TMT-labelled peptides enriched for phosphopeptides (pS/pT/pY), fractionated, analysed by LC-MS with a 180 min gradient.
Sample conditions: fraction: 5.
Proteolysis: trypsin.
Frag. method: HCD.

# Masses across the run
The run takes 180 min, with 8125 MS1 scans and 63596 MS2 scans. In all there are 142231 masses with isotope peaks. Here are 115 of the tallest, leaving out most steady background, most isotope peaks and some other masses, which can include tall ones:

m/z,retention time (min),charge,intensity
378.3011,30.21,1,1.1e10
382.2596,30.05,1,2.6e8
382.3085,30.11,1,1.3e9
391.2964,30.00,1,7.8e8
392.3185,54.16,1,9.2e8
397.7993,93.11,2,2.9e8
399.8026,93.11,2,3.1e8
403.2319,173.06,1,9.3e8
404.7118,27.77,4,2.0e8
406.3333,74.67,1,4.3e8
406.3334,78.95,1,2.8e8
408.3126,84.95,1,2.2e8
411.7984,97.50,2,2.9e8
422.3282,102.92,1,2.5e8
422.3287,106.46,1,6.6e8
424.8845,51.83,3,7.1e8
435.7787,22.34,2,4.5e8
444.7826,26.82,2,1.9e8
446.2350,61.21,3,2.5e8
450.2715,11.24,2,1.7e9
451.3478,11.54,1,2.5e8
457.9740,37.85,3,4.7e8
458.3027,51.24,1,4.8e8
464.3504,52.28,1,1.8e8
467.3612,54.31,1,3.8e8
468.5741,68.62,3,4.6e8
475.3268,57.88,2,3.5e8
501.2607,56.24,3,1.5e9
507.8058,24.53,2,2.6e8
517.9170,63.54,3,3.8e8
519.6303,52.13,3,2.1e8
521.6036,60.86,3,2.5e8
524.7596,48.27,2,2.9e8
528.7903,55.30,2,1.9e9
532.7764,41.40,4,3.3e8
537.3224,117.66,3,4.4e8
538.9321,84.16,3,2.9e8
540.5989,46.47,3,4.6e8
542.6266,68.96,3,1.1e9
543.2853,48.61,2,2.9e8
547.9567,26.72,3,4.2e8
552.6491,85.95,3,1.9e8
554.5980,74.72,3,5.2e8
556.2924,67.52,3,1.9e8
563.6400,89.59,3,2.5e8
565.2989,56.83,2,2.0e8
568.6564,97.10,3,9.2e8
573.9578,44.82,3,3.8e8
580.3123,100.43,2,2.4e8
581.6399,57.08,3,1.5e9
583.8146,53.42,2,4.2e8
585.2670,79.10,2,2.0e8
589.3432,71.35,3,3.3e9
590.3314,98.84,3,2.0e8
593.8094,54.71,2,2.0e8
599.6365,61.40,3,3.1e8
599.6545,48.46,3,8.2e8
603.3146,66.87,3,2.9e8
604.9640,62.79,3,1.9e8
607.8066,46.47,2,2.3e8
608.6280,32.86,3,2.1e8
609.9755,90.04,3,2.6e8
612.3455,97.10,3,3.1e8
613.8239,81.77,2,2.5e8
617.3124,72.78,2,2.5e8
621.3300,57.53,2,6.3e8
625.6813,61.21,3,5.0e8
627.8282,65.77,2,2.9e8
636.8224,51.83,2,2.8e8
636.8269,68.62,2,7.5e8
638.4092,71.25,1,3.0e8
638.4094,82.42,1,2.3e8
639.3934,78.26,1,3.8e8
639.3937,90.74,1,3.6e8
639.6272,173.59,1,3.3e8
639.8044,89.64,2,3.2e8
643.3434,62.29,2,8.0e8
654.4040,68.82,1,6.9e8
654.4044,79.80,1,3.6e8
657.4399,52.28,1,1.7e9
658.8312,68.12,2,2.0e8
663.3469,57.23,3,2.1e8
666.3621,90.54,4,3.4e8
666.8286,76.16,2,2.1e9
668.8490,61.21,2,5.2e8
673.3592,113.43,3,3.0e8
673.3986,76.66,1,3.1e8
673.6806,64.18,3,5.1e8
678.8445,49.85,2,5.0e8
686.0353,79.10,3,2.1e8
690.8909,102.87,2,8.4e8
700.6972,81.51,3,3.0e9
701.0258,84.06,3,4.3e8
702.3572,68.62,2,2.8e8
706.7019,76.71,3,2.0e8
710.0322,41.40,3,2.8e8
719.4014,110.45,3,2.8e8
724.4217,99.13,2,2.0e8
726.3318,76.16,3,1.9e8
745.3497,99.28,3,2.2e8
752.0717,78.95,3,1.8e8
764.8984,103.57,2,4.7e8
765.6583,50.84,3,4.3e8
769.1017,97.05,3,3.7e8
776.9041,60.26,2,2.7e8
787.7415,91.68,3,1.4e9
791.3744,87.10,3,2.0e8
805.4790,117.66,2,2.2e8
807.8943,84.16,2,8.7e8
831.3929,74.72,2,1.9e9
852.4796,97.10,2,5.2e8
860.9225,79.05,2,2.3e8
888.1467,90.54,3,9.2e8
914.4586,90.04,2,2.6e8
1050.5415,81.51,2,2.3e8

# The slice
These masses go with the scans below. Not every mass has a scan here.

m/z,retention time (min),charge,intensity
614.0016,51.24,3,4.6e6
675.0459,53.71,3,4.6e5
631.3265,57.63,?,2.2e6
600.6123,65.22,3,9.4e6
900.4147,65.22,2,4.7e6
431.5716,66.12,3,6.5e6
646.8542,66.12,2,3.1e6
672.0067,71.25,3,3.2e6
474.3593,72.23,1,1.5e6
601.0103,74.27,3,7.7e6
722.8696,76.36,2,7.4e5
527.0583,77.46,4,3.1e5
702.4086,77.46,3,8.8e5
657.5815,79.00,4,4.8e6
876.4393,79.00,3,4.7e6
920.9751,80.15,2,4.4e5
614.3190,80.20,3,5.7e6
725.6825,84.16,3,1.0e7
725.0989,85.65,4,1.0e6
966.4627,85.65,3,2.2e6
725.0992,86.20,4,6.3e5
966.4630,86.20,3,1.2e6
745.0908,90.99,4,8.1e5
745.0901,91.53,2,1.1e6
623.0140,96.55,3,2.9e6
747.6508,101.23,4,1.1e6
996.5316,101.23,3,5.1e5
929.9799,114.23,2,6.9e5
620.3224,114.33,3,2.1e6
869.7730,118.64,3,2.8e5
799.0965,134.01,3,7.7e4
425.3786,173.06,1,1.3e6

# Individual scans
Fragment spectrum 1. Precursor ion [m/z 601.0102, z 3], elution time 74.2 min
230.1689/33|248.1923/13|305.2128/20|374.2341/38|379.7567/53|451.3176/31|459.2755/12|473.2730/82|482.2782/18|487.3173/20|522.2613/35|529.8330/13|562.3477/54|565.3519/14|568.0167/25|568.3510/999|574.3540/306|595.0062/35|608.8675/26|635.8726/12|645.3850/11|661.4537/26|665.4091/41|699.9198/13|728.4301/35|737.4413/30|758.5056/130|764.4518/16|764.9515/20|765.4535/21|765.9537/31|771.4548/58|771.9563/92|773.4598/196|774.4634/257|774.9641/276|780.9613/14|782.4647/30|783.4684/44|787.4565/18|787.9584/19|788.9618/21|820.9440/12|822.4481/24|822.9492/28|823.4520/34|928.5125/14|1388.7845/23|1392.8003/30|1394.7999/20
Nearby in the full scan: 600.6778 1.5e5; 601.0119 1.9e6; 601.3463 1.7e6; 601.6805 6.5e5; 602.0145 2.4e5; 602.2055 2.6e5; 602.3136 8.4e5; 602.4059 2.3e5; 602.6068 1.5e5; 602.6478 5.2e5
Best hit: [TMTpro]-S[Phospho]ISASGRPPLK[TMTpro], probability 98%
Peak assignments: 451.3176: y1 | 661.4537: y3 | 758.5056: y4 | 379.7567: y4++ | 529.8330: y7++ | 565.3519: y8++ | 608.8675: y9++ | 665.4091: y10++ | 522.2613: b7++ | 487.3173: b2-H3PO4 | 574.3540: b3-H3PO4 | 645.3850: b4-H3PO4 | 473.2730: b7-H3PO4++ | 568.3510: parent-H3PO4+++ | 595.0062: parent-H2O+++ | 305.2128: whole tag

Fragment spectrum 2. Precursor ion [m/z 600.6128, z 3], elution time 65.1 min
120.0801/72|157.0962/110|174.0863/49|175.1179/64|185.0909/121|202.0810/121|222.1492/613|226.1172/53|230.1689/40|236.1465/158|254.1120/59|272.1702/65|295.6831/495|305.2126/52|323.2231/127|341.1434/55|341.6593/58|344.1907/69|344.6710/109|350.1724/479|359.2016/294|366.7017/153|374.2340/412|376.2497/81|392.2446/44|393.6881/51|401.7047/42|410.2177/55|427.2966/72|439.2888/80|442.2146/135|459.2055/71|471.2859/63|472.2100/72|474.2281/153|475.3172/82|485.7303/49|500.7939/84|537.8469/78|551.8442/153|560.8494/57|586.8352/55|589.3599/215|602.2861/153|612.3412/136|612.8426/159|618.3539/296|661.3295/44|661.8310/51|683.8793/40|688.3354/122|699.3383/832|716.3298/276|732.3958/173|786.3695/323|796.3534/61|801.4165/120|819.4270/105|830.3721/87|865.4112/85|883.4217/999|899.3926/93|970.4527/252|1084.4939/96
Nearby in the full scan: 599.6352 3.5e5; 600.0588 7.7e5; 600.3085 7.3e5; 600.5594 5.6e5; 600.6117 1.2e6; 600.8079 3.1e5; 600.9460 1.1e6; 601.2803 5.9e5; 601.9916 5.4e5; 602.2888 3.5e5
Best hit: [TMTpro]-S[Phospho]PFNSPSPQDSPR, probability 99%
Peak assignments: 175.1179: y1 | 272.1702: y2 | 359.2016: y3 | 474.2281: y4 | 602.2861: y5 | 699.3383: y6 | 350.1724: y6++ | 786.3695: y7 | 393.6881: y7++ | 883.4217: y8 | 442.2146: y8++ | 970.4527: y9 | 485.7303: y9++ | 1084.4939: y10 | 472.2100: b1 | 716.3298: b3 | 830.3721: b4 | 341.6593: y6-NH3++ | 865.4112: y8-H2O | 471.2859: b2-H3PO4 | 618.3539: b3-H3PO4 | 732.3958: b4-H3PO4 | 819.4270: b5-H3PO4 | 899.3926: b5-H2O | 688.3354: a3 | 157.0962: int. SP-CO | 174.0863: int. NS-CO | 185.0909: int. SP | 202.0810: int. NS | 226.1172: int. PQ | 341.1434: int. PQD | 120.0801: imm F | 305.2126: whole tag

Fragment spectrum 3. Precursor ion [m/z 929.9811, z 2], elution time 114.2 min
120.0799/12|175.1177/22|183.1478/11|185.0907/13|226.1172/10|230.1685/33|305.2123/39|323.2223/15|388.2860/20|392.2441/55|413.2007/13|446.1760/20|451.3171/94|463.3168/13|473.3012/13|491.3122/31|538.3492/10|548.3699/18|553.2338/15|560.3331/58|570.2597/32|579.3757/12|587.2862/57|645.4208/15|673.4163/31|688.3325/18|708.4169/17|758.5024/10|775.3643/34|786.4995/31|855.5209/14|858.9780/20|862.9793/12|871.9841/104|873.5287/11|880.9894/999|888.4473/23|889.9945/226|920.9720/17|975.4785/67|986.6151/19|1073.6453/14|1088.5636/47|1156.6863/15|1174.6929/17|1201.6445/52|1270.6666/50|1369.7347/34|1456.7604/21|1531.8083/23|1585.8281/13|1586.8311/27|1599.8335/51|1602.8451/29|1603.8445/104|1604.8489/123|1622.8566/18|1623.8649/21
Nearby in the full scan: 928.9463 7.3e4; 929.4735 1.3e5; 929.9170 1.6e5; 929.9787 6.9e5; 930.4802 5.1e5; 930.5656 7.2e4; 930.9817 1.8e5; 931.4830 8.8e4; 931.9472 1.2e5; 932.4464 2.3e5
Best hit: [TMTpro]-SVS[Phospho]LLSLSTPNSNR, probability 99%
Peak assignments: 175.1177: y1 | 587.2862: y5 | 688.3325: y6 | 775.3643: y7 | 888.4473: y8 | 975.4785: y9 | 1088.5636: y10 | 1201.6445: y11 | 392.2441: b1 | 491.3122: b2 | 570.2597: y5-NH3 | 1270.6666: y12-H3PO4 | 473.3012: b2-H2O | 560.3331: b3-H3PO4 | 673.4163: b4-H3PO4 | 786.4995: b5-H3PO4 | 873.5287: b6-H3PO4 | 986.6151: b7-H3PO4 | 1073.6453: b8-H3PO4 | 1174.6929: b9-H3PO4 | 463.3168: a2 | 880.9894: parent-H3PO4++ | 920.9720: parent-H2O++ | 305.2123: whole tag

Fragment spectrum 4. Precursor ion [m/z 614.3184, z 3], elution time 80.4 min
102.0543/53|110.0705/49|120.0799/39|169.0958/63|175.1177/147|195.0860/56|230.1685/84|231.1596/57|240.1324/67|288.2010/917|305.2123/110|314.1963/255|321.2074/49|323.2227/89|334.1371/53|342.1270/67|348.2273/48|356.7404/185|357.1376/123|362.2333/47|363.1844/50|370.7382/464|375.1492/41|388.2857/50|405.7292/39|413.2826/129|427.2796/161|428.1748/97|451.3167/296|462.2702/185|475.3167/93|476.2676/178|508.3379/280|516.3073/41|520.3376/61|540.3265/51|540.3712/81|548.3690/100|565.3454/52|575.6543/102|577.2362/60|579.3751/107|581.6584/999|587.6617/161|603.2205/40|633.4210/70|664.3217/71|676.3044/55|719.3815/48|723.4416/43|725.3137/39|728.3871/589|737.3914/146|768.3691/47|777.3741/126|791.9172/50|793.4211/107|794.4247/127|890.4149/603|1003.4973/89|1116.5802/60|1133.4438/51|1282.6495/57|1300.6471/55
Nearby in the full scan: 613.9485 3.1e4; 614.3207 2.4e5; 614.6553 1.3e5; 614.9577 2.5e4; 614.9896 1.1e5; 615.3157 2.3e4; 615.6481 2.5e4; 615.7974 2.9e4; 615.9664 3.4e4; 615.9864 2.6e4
Best hit: [TMTpro]-RPS[Phospho]ILPESSSDLR, probability 99%
Peak assignments: 175.1177: y1 | 288.2010: y2 | 664.3217: y6 | 890.4149: y8 | 1003.4973: y9 | 1116.5802: y10 | 231.1596: b1++ | 363.1844: b3++ | 476.2676: b5++ | 777.3741: b11++ | 1282.6495: y12-H3PO4 | 314.1963: b3-H3PO4++ | 370.7382: b4-H3PO4++ | 427.2796: b5-H3PO4++ | 540.3265: b7-H3PO4++ | 728.3871: b11-H3PO4++ | 768.3691: b11-H2O++ | 581.6584: parent-H3PO4+++ | 603.2205: int. PESSSD | 102.0543: imm E | 305.2123: whole tag

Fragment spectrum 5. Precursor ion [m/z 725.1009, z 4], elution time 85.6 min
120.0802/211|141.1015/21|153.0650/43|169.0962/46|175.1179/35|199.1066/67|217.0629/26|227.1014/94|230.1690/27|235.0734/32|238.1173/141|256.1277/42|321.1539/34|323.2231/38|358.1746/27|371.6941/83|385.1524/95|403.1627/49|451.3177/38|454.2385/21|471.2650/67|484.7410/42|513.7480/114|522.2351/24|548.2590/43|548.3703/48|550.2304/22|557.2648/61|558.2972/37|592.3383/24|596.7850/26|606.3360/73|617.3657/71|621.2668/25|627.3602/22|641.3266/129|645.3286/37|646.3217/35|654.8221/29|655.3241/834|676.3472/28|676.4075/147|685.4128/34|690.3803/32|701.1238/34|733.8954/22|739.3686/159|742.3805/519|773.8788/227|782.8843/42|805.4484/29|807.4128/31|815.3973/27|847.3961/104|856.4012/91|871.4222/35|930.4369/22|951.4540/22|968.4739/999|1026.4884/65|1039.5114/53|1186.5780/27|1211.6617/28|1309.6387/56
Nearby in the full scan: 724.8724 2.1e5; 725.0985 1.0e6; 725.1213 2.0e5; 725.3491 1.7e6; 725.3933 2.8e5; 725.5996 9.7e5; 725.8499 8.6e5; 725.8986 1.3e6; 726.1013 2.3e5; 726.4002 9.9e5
Best hit: [TMTpro]-SRS[Phospho]PVDSPVPASM[Oxidation]FAPEPSSPGAAR, probability 85% or [TMTpro]-S[Phospho]RSPVDSPVPASM[Oxidation]FAPEPSSPGAAR, probability 15%
These differ only in where the modification sits.
Peak assignments (best match): 175.1179: y1 | 471.2650: y5 | 558.2972: y6 | 645.3286: y7 | 742.3805: y8 | 371.6941: y8++ | 871.4222: y9 | 968.4739: y10 | 484.7410: y10++ | 1039.5114: y11 | 1186.5780: y12 | 358.1746: b3++ | 1026.4884: b6 | 513.7480: b6++ | 557.2648: b7++ | 1309.6387: b9 | 655.3241: b9++ | 739.3686: b11++ | 782.8843: b12++ | 856.4012: b13++ | 454.2385: y5-NH3 | 951.4540: y10-NH3 | 617.3657: b3-H3PO4 | 548.2590: b7-H2O++ | 596.7850: b8-H2O++ | 1211.6617: b9-H3PO4 | 606.3360: b9-H3PO4++ | 646.3217: b9-H2O++ | 690.3803: b11-H3PO4++ | 733.8954: b12-H3PO4++ | 773.8788: b12-H2O++ | 807.4128: b13-H3PO4++ | 847.3961: b13-H2O++ | 141.1015: int. PA-CO | 169.0962: int. PA | 199.1066: int. PE-CO | 217.0629: int. SM[Oxidation]-H2O | 227.1014: int. PE | 235.0734: int. SM[Oxidation] | 238.1173: int. PAS-H2O | 256.1277: int. PAS | 403.1627: int. PASM[Oxidation] | 550.2304: int. PASM[Oxidation]F | 621.2668: int. PASM[Oxidation]FA | 120.0802: imm F

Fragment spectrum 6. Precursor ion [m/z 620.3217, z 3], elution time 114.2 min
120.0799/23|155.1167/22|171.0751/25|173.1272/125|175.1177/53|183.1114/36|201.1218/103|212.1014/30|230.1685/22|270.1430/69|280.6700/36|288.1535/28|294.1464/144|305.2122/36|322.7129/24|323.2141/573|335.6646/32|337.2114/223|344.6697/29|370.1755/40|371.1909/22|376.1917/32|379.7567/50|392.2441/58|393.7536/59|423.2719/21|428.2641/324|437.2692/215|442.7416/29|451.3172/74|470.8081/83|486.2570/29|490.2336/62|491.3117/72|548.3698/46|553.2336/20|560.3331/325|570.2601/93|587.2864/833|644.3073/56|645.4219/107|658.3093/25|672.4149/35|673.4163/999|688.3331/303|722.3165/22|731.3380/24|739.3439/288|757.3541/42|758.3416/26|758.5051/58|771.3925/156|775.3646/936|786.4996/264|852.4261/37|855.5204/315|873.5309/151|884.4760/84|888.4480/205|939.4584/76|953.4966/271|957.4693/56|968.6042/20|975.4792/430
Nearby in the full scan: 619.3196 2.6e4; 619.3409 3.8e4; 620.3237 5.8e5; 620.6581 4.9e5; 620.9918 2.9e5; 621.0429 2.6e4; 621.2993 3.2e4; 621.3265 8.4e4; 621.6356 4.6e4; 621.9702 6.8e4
Same neutral mass as scan 3, in a different charge state and at about the same time. Shared peaks include scan 3's b1, b2, y1, y5, y6, y7, y8 and y9.
Best hit: [TMTpro]-SVS[Phospho]LLSLSTPNSNR, probability 99%
Peak assignments: 175.1177: y1 | 376.1917: y3 | 490.2336: y4 | 587.2864: y5 | 294.1464: y5++ | 688.3331: y6 | 344.6697: y6++ | 775.3646: y7 | 888.4480: y8 | 975.4792: y9 | 392.2441: b1 | 491.3117: b2 | 658.3093: b3 | 771.3925: b4 | 884.4760: b5 | 570.2601: y5-NH3 | 335.6646: y6-H2O++ | 757.3541: y7-H2O | 758.3416: y7-NH3 | 957.4693: y9-H2O | 560.3331: b3-H3PO4 | 673.4163: b4-H3PO4 | 786.4996: b5-H3PO4 | 873.5309: b6-H3PO4 | 953.4966: b6-H2O | 173.1272: int. LS-CO | 183.1114: int. LS-H2O | 201.1218: int. LS | 212.1014: int. PN | 270.1430: int. SLS-H2O | 288.1535: int. SLS | 305.2122: whole tag

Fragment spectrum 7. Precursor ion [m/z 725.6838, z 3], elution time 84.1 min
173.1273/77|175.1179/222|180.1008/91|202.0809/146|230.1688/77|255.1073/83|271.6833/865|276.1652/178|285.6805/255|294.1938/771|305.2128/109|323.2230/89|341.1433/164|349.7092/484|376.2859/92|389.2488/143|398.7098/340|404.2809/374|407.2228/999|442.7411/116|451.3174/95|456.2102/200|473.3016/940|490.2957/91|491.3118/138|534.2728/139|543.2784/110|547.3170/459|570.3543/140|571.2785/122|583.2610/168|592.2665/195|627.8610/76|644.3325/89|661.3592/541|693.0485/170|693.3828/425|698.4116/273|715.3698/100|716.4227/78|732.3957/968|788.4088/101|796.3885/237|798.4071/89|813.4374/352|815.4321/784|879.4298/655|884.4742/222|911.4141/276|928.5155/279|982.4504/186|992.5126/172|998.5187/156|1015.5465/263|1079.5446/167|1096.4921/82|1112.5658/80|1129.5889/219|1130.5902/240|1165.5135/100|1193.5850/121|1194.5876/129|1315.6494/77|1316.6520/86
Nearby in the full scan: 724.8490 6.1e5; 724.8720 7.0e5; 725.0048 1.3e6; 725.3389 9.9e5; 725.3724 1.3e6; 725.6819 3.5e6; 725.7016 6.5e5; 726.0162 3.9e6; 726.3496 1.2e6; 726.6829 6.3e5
Best hit: [TMTpro]-VS[Phospho]PQDANSLM[Oxidation]ANGTLTR, probability 95%
Peak assignments: 175.1179: y1 | 276.1652: y2 | 389.2488: y3 | 490.2957: y4 | 547.3170: y5 | 661.3592: y6 | 732.3957: y7 | 879.4298: y8 | 992.5126: y9 | 1079.5446: y10 | 1193.5850: y11 | 404.2809: b1 | 571.2785: b2 | 796.3885: b4 | 911.4141: b5 | 982.4504: b6 | 1096.4921: b7 | 644.3325: y6-NH3 | 715.3698: y7-NH3 | 815.4321: y8-CH4SO | 928.5155: y9-CH4SO | 1015.5465: y10-CH4SO | 1129.5889: y11-CH4SO | 1315.6494: y13-CH4SO | 473.3016: b2-H3PO4 | 570.3543: b3-H3PO4 | 698.4116: b4-H3PO4 | 813.4374: b5-H3PO4 | 884.4742: b6-H3PO4 | 998.5187: b7-H3PO4 | 1165.5135: b8-H2O | 376.2859: a1 | 543.2784: a2 | 202.0809: int. NS | 341.1433: int. PQD | 305.2128: whole tag | 1130.5902: y11-CH4SO isotope | 1194.5876: y11 isotope | 1316.6520: y13-CH4SO isotope

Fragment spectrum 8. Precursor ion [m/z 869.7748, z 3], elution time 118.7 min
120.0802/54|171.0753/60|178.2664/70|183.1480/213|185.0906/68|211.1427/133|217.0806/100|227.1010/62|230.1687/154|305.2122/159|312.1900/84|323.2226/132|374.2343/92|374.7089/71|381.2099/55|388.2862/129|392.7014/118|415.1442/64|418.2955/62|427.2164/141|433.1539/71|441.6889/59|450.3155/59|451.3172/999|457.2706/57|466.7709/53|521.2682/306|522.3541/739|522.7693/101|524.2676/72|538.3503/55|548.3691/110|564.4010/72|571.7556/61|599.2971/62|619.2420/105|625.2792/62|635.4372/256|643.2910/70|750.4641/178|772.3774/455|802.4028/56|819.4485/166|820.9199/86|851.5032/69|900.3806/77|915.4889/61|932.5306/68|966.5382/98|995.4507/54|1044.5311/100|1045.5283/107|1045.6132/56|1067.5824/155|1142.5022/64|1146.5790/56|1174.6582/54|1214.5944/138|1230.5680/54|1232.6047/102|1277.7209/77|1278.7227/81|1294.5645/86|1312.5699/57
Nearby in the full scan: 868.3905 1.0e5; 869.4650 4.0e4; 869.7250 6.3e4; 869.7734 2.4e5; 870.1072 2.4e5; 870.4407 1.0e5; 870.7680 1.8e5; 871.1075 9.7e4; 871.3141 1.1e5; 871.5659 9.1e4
Best hit: [TMTpro]-S[Phospho]M[Oxidation]PPSLETSPITDTDLAK[TMTpro], probability 98%
Peak assignments: 451.3172: y1 | 522.3541: y2 | 635.4372: y3 | 750.4641: y4 | 851.5032: y5 | 966.5382: y6 | 1067.5824: y7 | 1277.7209: y9 | 619.2420: b2 | 900.3806: b5 | 1142.5022: b7 | 521.2682: b2-H3PO4 | 802.4028: b5-H3PO4 | 915.4889: b6-H3PO4 | 995.4507: b6-H2O | 1044.5311: b7-H3PO4 | 1232.6047: b9-H3PO4 | 1312.5699: b9-H2O | 183.1480: int. PI-CO | 185.0906: int. PS | 211.1427: int. PI | 217.0806: int. TD | 312.1900: int. PIT | 427.2164: int. PSLE | 433.1539: int. TDTD | 524.2676: int. PPSLE | 643.2910: int. PITDTD | 305.2122: whole tag | 1045.5283: b7-H3PO4 isotope | 1278.7227: y9 isotope

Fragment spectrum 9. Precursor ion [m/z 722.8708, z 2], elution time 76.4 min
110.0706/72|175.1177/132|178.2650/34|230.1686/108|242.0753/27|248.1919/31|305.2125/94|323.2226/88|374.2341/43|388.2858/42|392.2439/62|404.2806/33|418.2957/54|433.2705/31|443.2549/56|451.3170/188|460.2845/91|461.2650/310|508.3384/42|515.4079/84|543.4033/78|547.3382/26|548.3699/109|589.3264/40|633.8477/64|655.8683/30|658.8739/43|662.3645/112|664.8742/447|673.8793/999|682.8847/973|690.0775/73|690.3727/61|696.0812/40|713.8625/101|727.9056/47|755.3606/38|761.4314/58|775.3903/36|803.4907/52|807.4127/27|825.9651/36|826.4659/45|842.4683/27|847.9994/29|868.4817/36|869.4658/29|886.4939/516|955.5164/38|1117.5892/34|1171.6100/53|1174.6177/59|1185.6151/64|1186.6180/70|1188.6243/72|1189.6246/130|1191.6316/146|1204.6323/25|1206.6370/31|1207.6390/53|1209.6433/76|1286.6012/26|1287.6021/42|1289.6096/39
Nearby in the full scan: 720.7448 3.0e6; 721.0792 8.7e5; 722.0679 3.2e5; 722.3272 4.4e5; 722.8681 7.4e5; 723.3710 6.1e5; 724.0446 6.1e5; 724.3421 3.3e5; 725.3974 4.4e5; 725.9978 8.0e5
Best hit: [TMTpro]-SS[Phospho]PVTELTAR, probability 98%
Peak assignments: 175.1177: y1 | 460.2845: y4 | 589.3264: y5 | 690.3727: y6 | 886.4939: y8 | 392.2439: b1 | 755.3606: b4 | 443.2549: y4-NH3 | 868.4817: y8-H2O | 869.4658: y8-NH3 | 955.5164: y9-H3PO4 | 461.2650: b2-H3PO4 | 673.8793: parent-H3PO4++ | 713.8625: parent-H2O++ | 305.2125: whole tag

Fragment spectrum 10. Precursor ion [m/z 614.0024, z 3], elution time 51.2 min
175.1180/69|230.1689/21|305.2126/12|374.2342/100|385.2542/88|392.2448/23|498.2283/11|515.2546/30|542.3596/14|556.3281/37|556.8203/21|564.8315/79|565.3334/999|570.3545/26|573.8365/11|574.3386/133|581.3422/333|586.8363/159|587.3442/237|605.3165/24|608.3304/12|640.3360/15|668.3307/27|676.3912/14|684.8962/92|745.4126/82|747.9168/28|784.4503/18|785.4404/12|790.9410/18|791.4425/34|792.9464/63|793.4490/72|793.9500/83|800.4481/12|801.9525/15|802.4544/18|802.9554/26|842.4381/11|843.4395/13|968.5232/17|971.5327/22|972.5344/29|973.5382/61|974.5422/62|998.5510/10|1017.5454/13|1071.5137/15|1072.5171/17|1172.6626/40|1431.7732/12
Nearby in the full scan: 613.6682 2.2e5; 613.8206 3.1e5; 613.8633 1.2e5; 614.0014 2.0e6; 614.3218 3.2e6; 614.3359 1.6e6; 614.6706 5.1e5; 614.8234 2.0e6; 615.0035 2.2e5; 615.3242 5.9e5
Best hit: [TMTpro]-S[Phospho]PVPQK[TMTpro]PQDR, probability 65%
Peak assignments: 175.1180: y1 | 515.2546: y4 | 1172.6626: y7 | 586.8363: y7++ | 684.8962: y9++ | 668.3307: b3 | 498.2283: y4-NH3 | 570.3545: b3-H3PO4 | 784.4503: b9-H3PO4++ | 640.3360: a3 | 581.3422: parent-H3PO4+++ | 608.3304: parent-NH3+++ | 998.5510: int. PQK[TMTpro]PQD | 305.2126: whole tag

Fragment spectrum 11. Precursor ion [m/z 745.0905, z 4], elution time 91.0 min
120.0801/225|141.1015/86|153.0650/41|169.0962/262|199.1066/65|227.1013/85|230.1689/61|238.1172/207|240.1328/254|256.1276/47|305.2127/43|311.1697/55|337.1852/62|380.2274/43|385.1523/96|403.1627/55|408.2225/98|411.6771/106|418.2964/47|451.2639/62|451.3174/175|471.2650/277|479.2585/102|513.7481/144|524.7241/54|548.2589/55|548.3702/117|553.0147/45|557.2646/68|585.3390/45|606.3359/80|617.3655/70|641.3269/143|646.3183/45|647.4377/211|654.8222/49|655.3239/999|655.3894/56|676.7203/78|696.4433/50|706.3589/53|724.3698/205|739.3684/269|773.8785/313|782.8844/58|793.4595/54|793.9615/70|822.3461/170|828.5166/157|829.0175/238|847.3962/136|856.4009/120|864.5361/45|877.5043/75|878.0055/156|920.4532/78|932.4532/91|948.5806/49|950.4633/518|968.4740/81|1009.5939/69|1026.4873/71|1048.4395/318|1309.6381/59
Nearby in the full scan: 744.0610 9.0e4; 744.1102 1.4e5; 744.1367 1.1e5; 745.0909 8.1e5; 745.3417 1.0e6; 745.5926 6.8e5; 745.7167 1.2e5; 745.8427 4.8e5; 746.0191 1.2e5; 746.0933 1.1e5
Against scan 5, the neutral mass is about 79.96 Da heavier. Shared peaks include scan 5's b6++, b7++, b9, b9++, b11++, b12++, b13++ and y5. Moved by the same mass, divided by the ion's charge: scan 5's y8 to 822.3461, y8++ to 411.6771, y10 to 1048.4395, y10++ to 524.7241.
Best hit: [TMTpro]-SRS[Phospho]PVDSPVPASM[Oxidation]FAPEPSS[Phospho]PGAAR, probability 70% or [TMTpro]-SRS[Phospho]PVDSPVPASM[Oxidation]FAPEPS[Phospho]SPGAAR, probability 10% or [TMTpro]-S[Phospho]RSPVDSPVPASM[Oxidation]FAPEPSS[Phospho]PGAAR, probability 10%
These differ only in where the modification sits.
Peak assignments (best match): 471.2650: y5 | 822.3461: y8 | 411.6771: y8++ | 1048.4395: y10 | 524.7241: y10++ | 1026.4873: b6 | 513.7481: b6++ | 557.2646: b7++ | 1309.6381: b9 | 655.3239: b9++ | 739.3684: b11++ | 782.8844: b12++ | 856.4009: b13++ | 724.3698: y8-H3PO4 | 403.1627: y8-NH3++ | 950.4633: y10-H3PO4 | 617.3655: b3-H3PO4 | 548.2589: b7-H2O++ | 606.3359: b9-H3PO4++ | 646.3183: b9-H2O++ | 773.8785: b12-H2O++ | 847.3962: b13-H2O++ | 141.1015: int. PA-CO | 169.0962: int. PA | 199.1066: int. PE-CO | 227.1013: int. PE | 238.1172: int. PAS-H2O | 256.1276: int. PAS | 120.0801: imm F | 305.2127: whole tag

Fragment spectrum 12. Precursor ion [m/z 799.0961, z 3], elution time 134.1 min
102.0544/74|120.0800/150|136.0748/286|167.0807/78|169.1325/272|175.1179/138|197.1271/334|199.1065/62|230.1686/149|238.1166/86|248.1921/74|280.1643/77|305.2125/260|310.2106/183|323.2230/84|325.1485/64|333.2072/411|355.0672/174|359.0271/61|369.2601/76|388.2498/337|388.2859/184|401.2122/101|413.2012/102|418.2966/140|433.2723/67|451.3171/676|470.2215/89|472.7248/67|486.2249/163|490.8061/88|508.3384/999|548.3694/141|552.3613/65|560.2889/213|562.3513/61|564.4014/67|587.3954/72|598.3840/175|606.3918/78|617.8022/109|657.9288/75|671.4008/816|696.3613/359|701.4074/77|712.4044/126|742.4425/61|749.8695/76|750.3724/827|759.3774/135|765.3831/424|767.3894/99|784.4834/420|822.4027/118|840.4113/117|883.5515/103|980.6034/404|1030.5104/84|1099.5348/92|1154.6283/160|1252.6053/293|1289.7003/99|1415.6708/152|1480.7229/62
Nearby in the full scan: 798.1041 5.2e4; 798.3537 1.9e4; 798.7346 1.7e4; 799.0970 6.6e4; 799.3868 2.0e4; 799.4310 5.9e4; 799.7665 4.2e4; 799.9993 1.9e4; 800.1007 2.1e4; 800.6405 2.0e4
Best hit: [TMTpro]-T[Phospho]PLSGPTVDYPVLYGK[TMTpro], probability 99%
Peak assignments: 451.3171: y1 | 508.3384: y2 | 671.4008: y3 | 784.4834: y4 | 883.5515: y5 | 980.6034: y6 | 490.8061: y6++ | 486.2249: b1 | 696.3613: b3 | 840.4113: b5 | 1252.6053: b9 | 1415.6708: b10 | 598.3840: b3-H3PO4 | 765.3831: b4-H2O | 742.4425: b5-H3PO4 | 822.4027: b5-H2O | 1154.6283: b9-H3PO4 | 169.1325: int. PV-CO | 197.1271: int. PV | 199.1065: int. PT | 310.2106: int. PVL | 413.2012: int. PTVD | 136.0748: imm Y | 305.2125: whole tag

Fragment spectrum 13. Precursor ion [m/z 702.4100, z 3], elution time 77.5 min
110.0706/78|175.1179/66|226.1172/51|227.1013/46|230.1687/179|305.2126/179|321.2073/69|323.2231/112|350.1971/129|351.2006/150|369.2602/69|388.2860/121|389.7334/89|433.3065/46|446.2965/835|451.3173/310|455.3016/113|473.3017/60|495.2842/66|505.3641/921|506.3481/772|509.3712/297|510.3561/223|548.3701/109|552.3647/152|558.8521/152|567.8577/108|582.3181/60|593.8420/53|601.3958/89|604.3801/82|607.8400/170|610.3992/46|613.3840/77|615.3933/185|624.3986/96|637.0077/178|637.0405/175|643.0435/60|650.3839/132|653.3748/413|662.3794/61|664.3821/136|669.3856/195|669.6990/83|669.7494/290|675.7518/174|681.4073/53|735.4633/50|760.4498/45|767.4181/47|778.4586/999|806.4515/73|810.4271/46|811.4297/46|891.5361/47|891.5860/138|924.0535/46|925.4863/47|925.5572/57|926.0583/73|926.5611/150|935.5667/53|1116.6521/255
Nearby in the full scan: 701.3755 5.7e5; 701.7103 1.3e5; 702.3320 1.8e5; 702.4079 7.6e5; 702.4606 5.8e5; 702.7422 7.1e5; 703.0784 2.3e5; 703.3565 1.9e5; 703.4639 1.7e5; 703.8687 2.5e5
Best hit: [TMTpro]-K[TMTpro]AT[Phospho]PQIPETK[TMTpro], probability 99%
Peak assignments: 451.3173: y1 | 552.3647: y2 | 681.4073: y3 | 778.4586: y4 | 389.7334: y4++ | 891.5361: y5 | 1116.6521: y7 | 369.2602: b1++ | 495.2842: b3++ | 607.8400: b5++ | 664.3821: b6++ | 433.3065: y1-H2O | 760.4498: y4-H2O | 891.5860: b3-H3PO4 | 446.2965: b3-H3PO4++ | 558.8521: b5-H3PO4++ | 615.3933: b6-H3PO4++ | 669.7494: parent-H3PO4+++ | 305.2126: whole tag

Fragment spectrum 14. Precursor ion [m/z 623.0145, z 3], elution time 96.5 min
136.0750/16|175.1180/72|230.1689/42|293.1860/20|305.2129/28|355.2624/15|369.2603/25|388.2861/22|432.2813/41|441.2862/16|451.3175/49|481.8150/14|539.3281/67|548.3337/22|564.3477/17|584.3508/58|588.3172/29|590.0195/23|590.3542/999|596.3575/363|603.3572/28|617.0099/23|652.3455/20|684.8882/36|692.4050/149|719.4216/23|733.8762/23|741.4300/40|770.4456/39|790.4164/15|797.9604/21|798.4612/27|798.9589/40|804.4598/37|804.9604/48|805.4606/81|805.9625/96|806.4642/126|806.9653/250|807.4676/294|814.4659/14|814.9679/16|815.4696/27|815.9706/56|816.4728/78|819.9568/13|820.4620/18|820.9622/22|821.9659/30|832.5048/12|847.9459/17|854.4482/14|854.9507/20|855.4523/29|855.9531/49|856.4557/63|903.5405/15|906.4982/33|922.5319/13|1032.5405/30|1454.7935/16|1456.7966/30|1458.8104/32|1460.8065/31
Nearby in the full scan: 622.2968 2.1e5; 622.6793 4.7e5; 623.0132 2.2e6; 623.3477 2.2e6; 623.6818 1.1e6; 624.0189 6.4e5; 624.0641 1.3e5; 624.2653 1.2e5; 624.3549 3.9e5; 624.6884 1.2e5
Best hit: [TMTpro]-K[TMTpro]GS[Phospho]VDQYLLR, probability 98%
Peak assignments: 175.1180: y1 | 564.3477: y4 | 692.4050: y5 | 906.4982: y7 | 369.2603: b1++ | 588.3172: b5++ | 652.3455: b6++ | 733.8762: b7++ | 790.4164: b8++ | 1032.5405: y9-H3PO4 | 432.2813: b3-H3PO4++ | 481.8150: b4-H3PO4++ | 539.3281: b5-H3PO4++ | 603.3572: b6-H3PO4++ | 684.8882: b7-H3PO4++ | 741.4300: b8-H3PO4++ | 590.3542: parent-H3PO4+++ | 617.0099: parent-H2O+++ | 136.0750: imm Y | 305.2129: whole tag

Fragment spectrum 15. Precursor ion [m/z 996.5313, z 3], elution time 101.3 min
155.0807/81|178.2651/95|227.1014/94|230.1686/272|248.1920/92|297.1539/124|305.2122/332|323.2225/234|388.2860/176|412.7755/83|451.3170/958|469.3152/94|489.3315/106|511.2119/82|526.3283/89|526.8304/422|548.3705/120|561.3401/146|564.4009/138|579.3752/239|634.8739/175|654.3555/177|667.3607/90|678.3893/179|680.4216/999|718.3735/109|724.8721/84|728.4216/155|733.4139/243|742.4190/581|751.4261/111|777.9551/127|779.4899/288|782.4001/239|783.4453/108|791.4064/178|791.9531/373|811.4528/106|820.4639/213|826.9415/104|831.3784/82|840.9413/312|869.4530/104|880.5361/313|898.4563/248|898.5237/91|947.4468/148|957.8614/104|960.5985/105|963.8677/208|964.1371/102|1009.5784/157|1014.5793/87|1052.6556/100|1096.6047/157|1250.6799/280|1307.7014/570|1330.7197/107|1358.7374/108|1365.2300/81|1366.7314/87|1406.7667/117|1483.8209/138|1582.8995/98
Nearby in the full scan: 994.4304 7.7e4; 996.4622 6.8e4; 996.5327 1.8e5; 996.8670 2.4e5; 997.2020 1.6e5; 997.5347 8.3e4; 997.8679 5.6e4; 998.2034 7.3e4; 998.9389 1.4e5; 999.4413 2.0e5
Best hit: [TMTpro]-SK[TMTpro]LDS[Phospho]FSQVGPGSETVTQK[TMTpro], probability 98%
Peak assignments: 451.3170: y1 | 579.3752: y2 | 680.4216: y3 | 779.4899: y4 | 880.5361: y5 | 1009.5784: y6 | 1096.6047: y7 | 1250.6799: y9 | 1307.7014: y10 | 654.3555: y10++ | 1406.7667: y11 | 412.7755: b2++ | 469.3152: b3++ | 1052.6556: b4 | 526.8304: b4++ | 791.4064: b8++ | 840.9413: b9++ | 869.4530: b10++ | 561.3401: b5-H3PO4++ | 634.8739: b6-H3PO4++ | 678.3893: b7-H3PO4++ | 718.3735: b7-H2O++ | 1483.8209: b8-H3PO4 | 742.4190: b8-H3PO4++ | 782.4001: b8-H2O++ | 1582.8995: b9-H3PO4 | 791.9531: b9-H3PO4++ | 820.4639: b10-H3PO4++ | 963.8677: parent-H3PO4+++ | 155.0807: int. GP | 305.2122: whole tag

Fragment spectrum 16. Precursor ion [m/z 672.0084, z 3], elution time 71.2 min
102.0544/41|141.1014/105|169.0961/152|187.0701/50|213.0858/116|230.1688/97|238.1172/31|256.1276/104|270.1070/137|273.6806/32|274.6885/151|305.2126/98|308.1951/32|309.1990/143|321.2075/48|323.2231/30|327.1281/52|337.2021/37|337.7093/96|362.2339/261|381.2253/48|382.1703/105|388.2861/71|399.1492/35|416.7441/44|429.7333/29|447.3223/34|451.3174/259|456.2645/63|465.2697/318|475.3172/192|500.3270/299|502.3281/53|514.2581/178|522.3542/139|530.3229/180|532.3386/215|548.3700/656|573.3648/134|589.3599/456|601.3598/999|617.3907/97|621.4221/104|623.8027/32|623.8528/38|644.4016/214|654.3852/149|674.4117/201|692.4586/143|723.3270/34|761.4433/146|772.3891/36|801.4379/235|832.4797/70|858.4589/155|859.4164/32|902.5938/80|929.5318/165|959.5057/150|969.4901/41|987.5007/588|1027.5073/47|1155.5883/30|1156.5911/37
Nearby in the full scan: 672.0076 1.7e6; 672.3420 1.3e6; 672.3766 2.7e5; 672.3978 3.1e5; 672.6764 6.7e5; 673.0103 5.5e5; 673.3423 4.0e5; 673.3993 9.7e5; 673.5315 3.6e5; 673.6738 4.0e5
Best hit: [TMTpro]-GLGGPDGEPASGS[Phospho]PK[TMTpro], probability 99%
Peak assignments: 451.3174: y1 | 548.3700: y2 | 274.6885: y2++ | 772.3891: y4 | 859.4164: y5 | 1027.5073: y7 | 514.2581: y7++ | 362.2339: b1 | 475.3172: b2 | 532.3386: b3 | 589.3599: b4 | 801.4379: b6 | 858.4589: b7 | 987.5007: b8 | 1155.5883: b10 | 617.3907: y3-H3PO4 | 309.1990: y3-H3PO4++ | 674.4117: y4-H3PO4 | 337.7093: y4-H3PO4++ | 761.4433: y5-H3PO4 | 381.2253: y5-H3PO4++ | 832.4797: y6-H3PO4 | 416.7441: y6-H3PO4++ | 929.5318: y7-H3PO4 | 465.2697: y7-H3PO4++ | 969.4901: b8-H2O | 447.3223: a2 | 959.5057: a8 | 141.1014: int. PA-CO | 169.0961: int. PA | 187.0701: int. GE | 213.0858: int. PD | 238.1172: int. PAS-H2O | 256.1276: int. PAS | 270.1070: int. GPD | 327.1281: int. GGPD | 399.1492: int. PDGE | 102.0544: imm E | 305.2126: whole tag | 1156.5911: b10 isotope

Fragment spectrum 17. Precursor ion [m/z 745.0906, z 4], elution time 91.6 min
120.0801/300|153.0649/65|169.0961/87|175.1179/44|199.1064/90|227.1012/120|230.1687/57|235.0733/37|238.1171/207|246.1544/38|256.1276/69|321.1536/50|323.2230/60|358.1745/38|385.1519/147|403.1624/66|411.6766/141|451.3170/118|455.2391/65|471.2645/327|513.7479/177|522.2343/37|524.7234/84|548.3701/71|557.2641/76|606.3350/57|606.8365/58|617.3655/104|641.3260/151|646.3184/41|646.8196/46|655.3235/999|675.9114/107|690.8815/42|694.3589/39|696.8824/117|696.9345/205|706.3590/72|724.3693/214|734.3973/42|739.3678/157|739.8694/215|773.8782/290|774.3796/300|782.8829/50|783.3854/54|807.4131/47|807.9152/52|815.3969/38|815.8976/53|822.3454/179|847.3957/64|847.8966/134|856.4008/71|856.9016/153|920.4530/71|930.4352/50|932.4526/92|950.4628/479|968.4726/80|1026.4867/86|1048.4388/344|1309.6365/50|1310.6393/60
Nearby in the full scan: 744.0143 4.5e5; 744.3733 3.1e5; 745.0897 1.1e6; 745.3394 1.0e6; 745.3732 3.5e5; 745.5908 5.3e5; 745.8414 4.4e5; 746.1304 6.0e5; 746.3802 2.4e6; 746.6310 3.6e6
Compared with scan 5, the neutral mass is about 79.96 Da heavier. Shared peaks include scan 5's b7++, b9, b9++, b11++, b12++, b13++, y1 and y5. Shifted by that mass, divided by the ion's charge: that scan's y8 to 822.3454, y8++ to 411.6766, y10 to 1048.4388, y10++ to 524.7234.
Best hit: [TMTpro]-SRS[Phospho]PVDSPVPASM[Oxidation]FAPEPSS[Phospho]PGAAR, probability 75% or [TMTpro]-S[Phospho]RSPVDSPVPASM[Oxidation]FAPEPSS[Phospho]PGAAR, probability 10% or [TMTpro]-SRS[Phospho]PVDSPVPASM[Oxidation]FAPEPS[Phospho]SPGAAR, probability 10%
These differ only in where the modification sits.
Peak assignments (best match): 175.1179: y1 | 246.1544: y2 | 471.2645: y5 | 822.3454: y8 | 411.6766: y8++ | 1048.4388: y10 | 524.7234: y10++ | 358.1745: b3++ | 1026.4867: b6 | 513.7479: b6++ | 557.2641: b7++ | 1309.6365: b9 | 655.3235: b9++ | 739.3678: b11++ | 782.8829: b12++ | 856.4008: b13++ | 724.3693: y8-H3PO4 | 403.1624: y8-NH3++ | 950.4628: y10-H3PO4 | 617.3655: b3-H3PO4 | 606.3350: b9-H3PO4++ | 646.3184: b9-H2O++ | 773.8782: b12-H2O++ | 807.4131: b13-H3PO4++ | 847.3957: b13-H2O++ | 169.0961: int. PA | 199.1064: int. PE-CO | 227.1012: int. PE | 235.0733: int. SM[Oxidation] | 238.1171: int. PAS-H2O | 256.1276: int. PAS | 120.0801: imm F | 606.8365: b9-H3PO4++ isotope | 646.8196: b9-H2O++ isotope | 739.8694: b11++ isotope | 774.3796: b12-H2O++ isotope | 783.3854: b12++ isotope | 807.9152: b13-H3PO4++ isotope | 1310.6393: b9 isotope

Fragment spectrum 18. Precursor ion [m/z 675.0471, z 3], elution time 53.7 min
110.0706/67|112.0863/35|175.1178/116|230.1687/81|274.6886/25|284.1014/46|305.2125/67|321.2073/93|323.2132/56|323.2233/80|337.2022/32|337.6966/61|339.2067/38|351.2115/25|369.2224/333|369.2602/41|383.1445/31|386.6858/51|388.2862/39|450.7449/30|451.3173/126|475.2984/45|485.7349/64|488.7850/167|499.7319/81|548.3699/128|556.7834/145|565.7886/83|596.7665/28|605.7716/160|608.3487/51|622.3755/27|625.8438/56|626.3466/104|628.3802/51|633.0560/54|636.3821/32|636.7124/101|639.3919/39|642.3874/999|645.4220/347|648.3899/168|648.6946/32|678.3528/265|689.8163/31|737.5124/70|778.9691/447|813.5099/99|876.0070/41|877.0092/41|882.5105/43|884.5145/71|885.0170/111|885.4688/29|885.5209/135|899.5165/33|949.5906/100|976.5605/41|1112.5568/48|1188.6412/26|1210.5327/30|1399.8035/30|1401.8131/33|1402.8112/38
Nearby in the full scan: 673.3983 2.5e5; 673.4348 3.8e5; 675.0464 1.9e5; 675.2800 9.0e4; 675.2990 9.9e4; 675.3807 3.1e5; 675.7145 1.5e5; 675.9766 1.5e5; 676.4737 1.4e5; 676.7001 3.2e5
Best hit: [TMTpro]-K[TMTpro]DPTNIQS[Phospho]K[TMTpro], probability 80%
Peak assignments: 451.3173: y1 | 737.5124: b1 | 369.2602: b1++ | 949.5906: b3 | 475.2984: b3++ | 639.3919: b6++ | 648.3899: y3-H3PO4 | 976.5605: y6-H3PO4 | 488.7850: y6-H3PO4++ | 1188.6412: y8-H3PO4 | 642.3874: parent-H3PO4+++ | 305.2125: whole tag

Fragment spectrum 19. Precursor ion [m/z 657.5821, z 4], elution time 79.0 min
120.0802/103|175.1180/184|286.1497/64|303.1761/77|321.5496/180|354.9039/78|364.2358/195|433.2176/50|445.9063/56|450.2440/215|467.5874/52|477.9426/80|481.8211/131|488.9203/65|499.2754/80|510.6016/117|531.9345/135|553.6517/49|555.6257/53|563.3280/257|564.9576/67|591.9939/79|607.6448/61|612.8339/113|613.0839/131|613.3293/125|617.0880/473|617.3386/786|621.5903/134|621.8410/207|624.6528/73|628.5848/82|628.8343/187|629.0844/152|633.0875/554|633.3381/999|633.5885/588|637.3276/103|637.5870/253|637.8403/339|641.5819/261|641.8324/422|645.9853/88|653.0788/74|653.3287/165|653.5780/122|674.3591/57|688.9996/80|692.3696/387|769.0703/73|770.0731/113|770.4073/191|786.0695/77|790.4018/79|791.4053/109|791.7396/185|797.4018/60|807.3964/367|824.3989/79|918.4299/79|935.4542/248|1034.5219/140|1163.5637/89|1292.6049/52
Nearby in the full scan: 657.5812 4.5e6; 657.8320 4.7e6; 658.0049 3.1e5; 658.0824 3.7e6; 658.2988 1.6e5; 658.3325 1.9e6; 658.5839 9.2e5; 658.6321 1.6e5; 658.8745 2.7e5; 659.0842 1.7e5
Best hit: [TMTpro]-RK[TMTpro]S[Phospho]QM[Oxidation]EEVQDELFQR, probability 95%
Peak assignments: 175.1180: y1 | 303.1761: y2 | 450.2440: y3 | 563.3280: y4 | 692.3696: y5 | 807.3964: y6 | 935.4542: y7 | 1034.5219: y8 | 1163.5637: y9 | 1292.6049: y10 | 445.9063: b5+++ | 488.9203: b6+++ | 797.4018: b7++ | 531.9345: b7+++ | 564.9576: b8+++ | 607.6448: b9+++ | 645.9853: b10+++ | 688.9996: b11+++ | 286.1497: y2-NH3 | 433.2176: y3-NH3 | 674.3591: y5-H2O | 918.4299: y7-NH3 | 481.8211: b3-H3PO4++ | 633.0875: parent-H3PO4++++ | 641.5819: parent-CH4SO++++ | 653.0788: parent-H2O++++ | 653.3287: parent-NH3++++ | 120.0802: imm F | 633.3381: parent-H3PO4++++ isotope | 633.5885: parent-H3PO4++++ 2nd isotope | 641.8324: parent-CH4SO++++ isotope | 653.5780: parent-NH3++++ isotope

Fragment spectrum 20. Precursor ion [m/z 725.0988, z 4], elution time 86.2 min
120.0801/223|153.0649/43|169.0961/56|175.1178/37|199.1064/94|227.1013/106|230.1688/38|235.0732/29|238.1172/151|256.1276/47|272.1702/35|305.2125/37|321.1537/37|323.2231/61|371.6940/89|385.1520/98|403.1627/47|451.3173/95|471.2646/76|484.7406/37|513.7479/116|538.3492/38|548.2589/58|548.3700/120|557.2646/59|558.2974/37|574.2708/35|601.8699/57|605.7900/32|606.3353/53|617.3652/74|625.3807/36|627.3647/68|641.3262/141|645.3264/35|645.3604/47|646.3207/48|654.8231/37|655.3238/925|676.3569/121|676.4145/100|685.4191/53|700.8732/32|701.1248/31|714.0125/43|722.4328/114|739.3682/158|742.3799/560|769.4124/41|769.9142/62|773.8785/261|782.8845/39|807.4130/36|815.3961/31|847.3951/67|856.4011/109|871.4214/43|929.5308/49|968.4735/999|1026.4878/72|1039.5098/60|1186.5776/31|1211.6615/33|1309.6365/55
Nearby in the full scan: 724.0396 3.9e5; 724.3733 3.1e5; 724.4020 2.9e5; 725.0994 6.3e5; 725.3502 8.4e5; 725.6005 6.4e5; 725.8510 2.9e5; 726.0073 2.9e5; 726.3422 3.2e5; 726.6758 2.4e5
Same precursor as scan 5. The peaks in common include scan 5's y7, y8, y8++, y9, y10, y10++, y11 and y12.
Best hit: [TMTpro]-SRS[Phospho]PVDSPVPASM[Oxidation]FAPEPSSPGAAR, probability 90% or [TMTpro]-S[Phospho]RSPVDSPVPASM[Oxidation]FAPEPSSPGAAR, probability 10%
These differ only in where the modification sits.
Peak assignments (best match): 175.1178: y1 | 471.2646: y5 | 558.2974: y6 | 645.3264: y7 | 742.3799: y8 | 371.6940: y8++ | 871.4214: y9 | 968.4735: y10 | 484.7406: y10++ | 1039.5098: y11 | 1186.5776: y12 | 1026.4878: b6 | 513.7479: b6++ | 557.2646: b7++ | 605.7900: b8++ | 1309.6365: b9 | 655.3238: b9++ | 739.3682: b11++ | 782.8845: b12++ | 856.4011: b13++ | 617.3652: b3-H3PO4 | 548.2589: b7-H2O++ | 1211.6615: b9-H3PO4 | 606.3353: b9-H3PO4++ | 646.3207: b9-H2O++ | 773.8785: b12-H2O++ | 807.4130: b13-H3PO4++ | 847.3951: b13-H2O++ | 169.0961: int. PA | 199.1064: int. PE-CO | 227.1013: int. PE | 235.0732: int. SM[Oxidation] | 238.1172: int. PAS-H2O | 256.1276: int. PAS | 403.1627: int. PASM[Oxidation] | 120.0801: imm F | 305.2125: whole tag

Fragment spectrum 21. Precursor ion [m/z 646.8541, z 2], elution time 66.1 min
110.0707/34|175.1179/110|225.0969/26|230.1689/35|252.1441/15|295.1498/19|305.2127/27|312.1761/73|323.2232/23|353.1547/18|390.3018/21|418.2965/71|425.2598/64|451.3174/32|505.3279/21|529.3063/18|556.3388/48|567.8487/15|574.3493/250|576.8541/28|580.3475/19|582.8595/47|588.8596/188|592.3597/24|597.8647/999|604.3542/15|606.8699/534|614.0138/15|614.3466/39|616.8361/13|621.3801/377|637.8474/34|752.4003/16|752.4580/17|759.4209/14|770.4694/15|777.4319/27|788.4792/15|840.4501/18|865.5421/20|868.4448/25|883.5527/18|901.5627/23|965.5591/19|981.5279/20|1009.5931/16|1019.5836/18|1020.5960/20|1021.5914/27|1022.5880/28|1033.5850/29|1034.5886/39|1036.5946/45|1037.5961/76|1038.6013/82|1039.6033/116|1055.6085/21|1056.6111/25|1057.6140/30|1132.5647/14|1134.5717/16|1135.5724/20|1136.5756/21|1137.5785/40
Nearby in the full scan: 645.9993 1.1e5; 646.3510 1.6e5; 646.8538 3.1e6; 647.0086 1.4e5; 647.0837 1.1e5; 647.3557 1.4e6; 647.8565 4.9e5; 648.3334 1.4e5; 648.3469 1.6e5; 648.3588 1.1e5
Best hit: [TMTpro]-LSS[Phospho]PVLHR, probability 99%
Peak assignments: 175.1179: y1 | 312.1761: y2 | 425.2598: y3 | 621.3801: y5 | 418.2965: b1 | 505.3279: b2 | 868.4448: b5 | 981.5279: b6 | 295.1498: y2-NH3 | 604.3542: y5-NH3 | 777.4319: y7-H3PO4 | 574.3493: b3-H3PO4 | 770.4694: b5-H3PO4 | 883.5527: b6-H3PO4 | 390.3018: a1 | 840.4501: a5 | 597.8647: parent-H3PO4++ | 637.8474: parent-H2O++ | 110.0707: imm H | 305.2127: whole tag

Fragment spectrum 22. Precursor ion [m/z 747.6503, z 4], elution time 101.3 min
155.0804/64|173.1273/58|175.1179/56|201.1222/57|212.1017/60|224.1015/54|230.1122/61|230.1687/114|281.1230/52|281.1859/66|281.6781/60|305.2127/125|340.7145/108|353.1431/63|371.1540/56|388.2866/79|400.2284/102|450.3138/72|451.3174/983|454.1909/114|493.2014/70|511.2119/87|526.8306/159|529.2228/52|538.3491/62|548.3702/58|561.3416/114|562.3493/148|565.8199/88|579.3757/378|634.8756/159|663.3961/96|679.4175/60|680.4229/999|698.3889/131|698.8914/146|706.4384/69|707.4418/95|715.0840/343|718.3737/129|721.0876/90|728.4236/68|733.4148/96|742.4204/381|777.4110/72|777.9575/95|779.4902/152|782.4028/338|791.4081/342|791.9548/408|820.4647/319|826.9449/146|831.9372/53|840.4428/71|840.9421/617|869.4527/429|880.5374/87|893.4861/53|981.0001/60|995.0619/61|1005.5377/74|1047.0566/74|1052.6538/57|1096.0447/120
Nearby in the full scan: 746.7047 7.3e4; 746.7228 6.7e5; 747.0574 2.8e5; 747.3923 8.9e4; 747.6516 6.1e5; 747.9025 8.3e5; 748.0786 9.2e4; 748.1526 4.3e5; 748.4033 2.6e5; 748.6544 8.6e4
The same neutral mass as scan 15, in a different charge state and at about the same time. Shared peaks include that scan's b8++, b9++, b10++, y1, y2, y3, y4 and y5.
Best hit: [TMTpro]-SK[TMTpro]LDS[Phospho]FSQVGPGSETVTQK[TMTpro], probability 95%
Peak assignments: 451.3174: y1 | 579.3757: y2 | 680.4229: y3 | 340.7145: y3++ | 779.4902: y4 | 880.5374: y5 | 1052.6538: b4 | 526.8306: b4++ | 791.4081: b8++ | 840.9421: b9++ | 869.4527: b10++ | 562.3493: y2-NH3 | 281.6781: y2-NH3++ | 663.3961: y3-NH3 | 561.3416: b5-H3PO4++ | 634.8756: b6-H3PO4++ | 718.3737: b7-H2O++ | 742.4204: b8-H3PO4++ | 782.4028: b8-H2O++ | 791.9548: b9-H3PO4++ | 831.9372: b9-H2O++ | 820.4647: b10-H3PO4++ | 981.0001: b13-H2O++ | 1005.5377: b14-H3PO4++ | 1096.0447: b15-H2O++ | 155.0804: int. GP | 173.1273: int. TV-CO | 201.1222: int. TV | 212.1017: int. GPG | 230.1122: int. TQ | 371.1540: int. PGSE | 305.2127: whole tag

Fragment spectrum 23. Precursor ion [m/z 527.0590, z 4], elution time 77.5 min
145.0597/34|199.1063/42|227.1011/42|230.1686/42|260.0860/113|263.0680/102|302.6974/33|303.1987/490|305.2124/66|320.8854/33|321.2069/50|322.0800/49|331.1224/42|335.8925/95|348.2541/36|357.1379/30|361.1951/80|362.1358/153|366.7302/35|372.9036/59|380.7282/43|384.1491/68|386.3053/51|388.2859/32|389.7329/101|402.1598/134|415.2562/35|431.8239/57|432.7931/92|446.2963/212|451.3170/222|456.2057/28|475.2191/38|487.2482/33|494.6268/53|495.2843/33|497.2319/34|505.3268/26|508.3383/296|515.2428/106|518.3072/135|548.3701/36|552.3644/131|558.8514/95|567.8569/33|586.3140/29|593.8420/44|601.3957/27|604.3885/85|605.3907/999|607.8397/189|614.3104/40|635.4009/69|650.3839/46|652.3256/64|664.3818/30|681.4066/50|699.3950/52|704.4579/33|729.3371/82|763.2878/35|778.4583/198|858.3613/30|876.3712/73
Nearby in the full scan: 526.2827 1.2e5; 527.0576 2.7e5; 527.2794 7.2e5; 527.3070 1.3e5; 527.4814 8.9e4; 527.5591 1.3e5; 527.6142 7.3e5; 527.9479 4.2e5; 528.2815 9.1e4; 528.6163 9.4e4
The same neutral mass as scan 13, in a different charge state and at about the same time. The peaks in common include that scan's b3++, b5++, b6++, y1, y2, y3, y4 and y4++.
Best hit: [TMTpro]-K[TMTpro]AT[Phospho]PQIPETK[TMTpro], probability 98%
Peak assignments: 451.3170: y1 | 552.3644: y2 | 681.4066: y3 | 778.4583: y4 | 389.7329: y4++ | 495.2843: b3++ | 607.8397: b5++ | 664.3818: b6++ | 380.7282: y4-H2O++ | 446.2963: b3-H3PO4++ | 558.8514: b5-H3PO4++ | 305.2124: whole tag

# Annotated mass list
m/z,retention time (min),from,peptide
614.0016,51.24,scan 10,[TMTpro]-S[Phospho]PVPQK[TMTpro]PQDR (uncertain)
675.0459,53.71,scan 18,[TMTpro]-K[TMTpro]DPTNIQS[Phospho]K[TMTpro] (uncertain)
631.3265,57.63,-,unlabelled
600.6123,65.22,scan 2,[TMTpro]-S[Phospho]PFNSPSPQDSPR
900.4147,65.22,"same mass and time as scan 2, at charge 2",[TMTpro]-S[Phospho]PFNSPSPQDSPR
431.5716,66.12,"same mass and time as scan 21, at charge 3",[TMTpro]-LSS[Phospho]PVLHR
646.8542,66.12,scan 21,[TMTpro]-LSS[Phospho]PVLHR
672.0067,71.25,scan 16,[TMTpro]-GLGGPDGEPASGS[Phospho]PK[TMTpro]
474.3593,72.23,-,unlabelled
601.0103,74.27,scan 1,[TMTpro]-S[Phospho]ISASGRPPLK[TMTpro]
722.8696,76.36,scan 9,[TMTpro]-SS[Phospho]PVTELTAR
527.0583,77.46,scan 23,[TMTpro]-K[TMTpro]AT[Phospho]PQIPETK[TMTpro]
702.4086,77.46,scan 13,[TMTpro]-K[TMTpro]AT[Phospho]PQIPETK[TMTpro]
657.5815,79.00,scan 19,[TMTpro]-RK[TMTpro]S[Phospho]QM[Oxidation]EEVQDELFQR
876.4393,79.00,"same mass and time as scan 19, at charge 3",[TMTpro]-RK[TMTpro]S[Phospho]QM[Oxidation]EEVQDELFQR
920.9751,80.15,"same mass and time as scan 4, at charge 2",[TMTpro]-RPS[Phospho]ILPESSSDLR
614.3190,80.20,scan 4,[TMTpro]-RPS[Phospho]ILPESSSDLR
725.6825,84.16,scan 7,[TMTpro]-VS[Phospho]PQDANSLM[Oxidation]ANGTLTR
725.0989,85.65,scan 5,[TMTpro]-SRS[Phospho]PVDSPVPASM[Oxidation]FAPEPSSPGAAR (site uncertain)
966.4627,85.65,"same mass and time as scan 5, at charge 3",[TMTpro]-SRS[Phospho]PVDSPVPASM[Oxidation]FAPEPSSPGAAR (site uncertain)
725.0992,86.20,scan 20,[TMTpro]-SRS[Phospho]PVDSPVPASM[Oxidation]FAPEPSSPGAAR (site uncertain)
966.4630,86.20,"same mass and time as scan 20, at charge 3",[TMTpro]-SRS[Phospho]PVDSPVPASM[Oxidation]FAPEPSSPGAAR (site uncertain)
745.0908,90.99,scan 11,[TMTpro]-SRS[Phospho]PVDSPVPASM[Oxidation]FAPEPSS[Phospho]PGAAR (site uncertain)
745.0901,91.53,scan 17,[TMTpro]-SRS[Phospho]PVDSPVPASM[Oxidation]FAPEPSS[Phospho]PGAAR (site uncertain)
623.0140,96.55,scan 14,[TMTpro]-K[TMTpro]GS[Phospho]VDQYLLR
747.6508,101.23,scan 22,[TMTpro]-SK[TMTpro]LDS[Phospho]FSQVGPGSETVTQK[TMTpro]
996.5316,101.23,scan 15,[TMTpro]-SK[TMTpro]LDS[Phospho]FSQVGPGSETVTQK[TMTpro]
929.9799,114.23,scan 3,[TMTpro]-SVS[Phospho]LLSLSTPNSNR
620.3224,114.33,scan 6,[TMTpro]-SVS[Phospho]LLSLSTPNSNR
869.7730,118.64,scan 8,[TMTpro]-S[Phospho]M[Oxidation]PPSLETSPITDTDLAK[TMTpro]
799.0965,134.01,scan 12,[TMTpro]-T[Phospho]PLSGPTVDYPVLYGK[TMTpro]
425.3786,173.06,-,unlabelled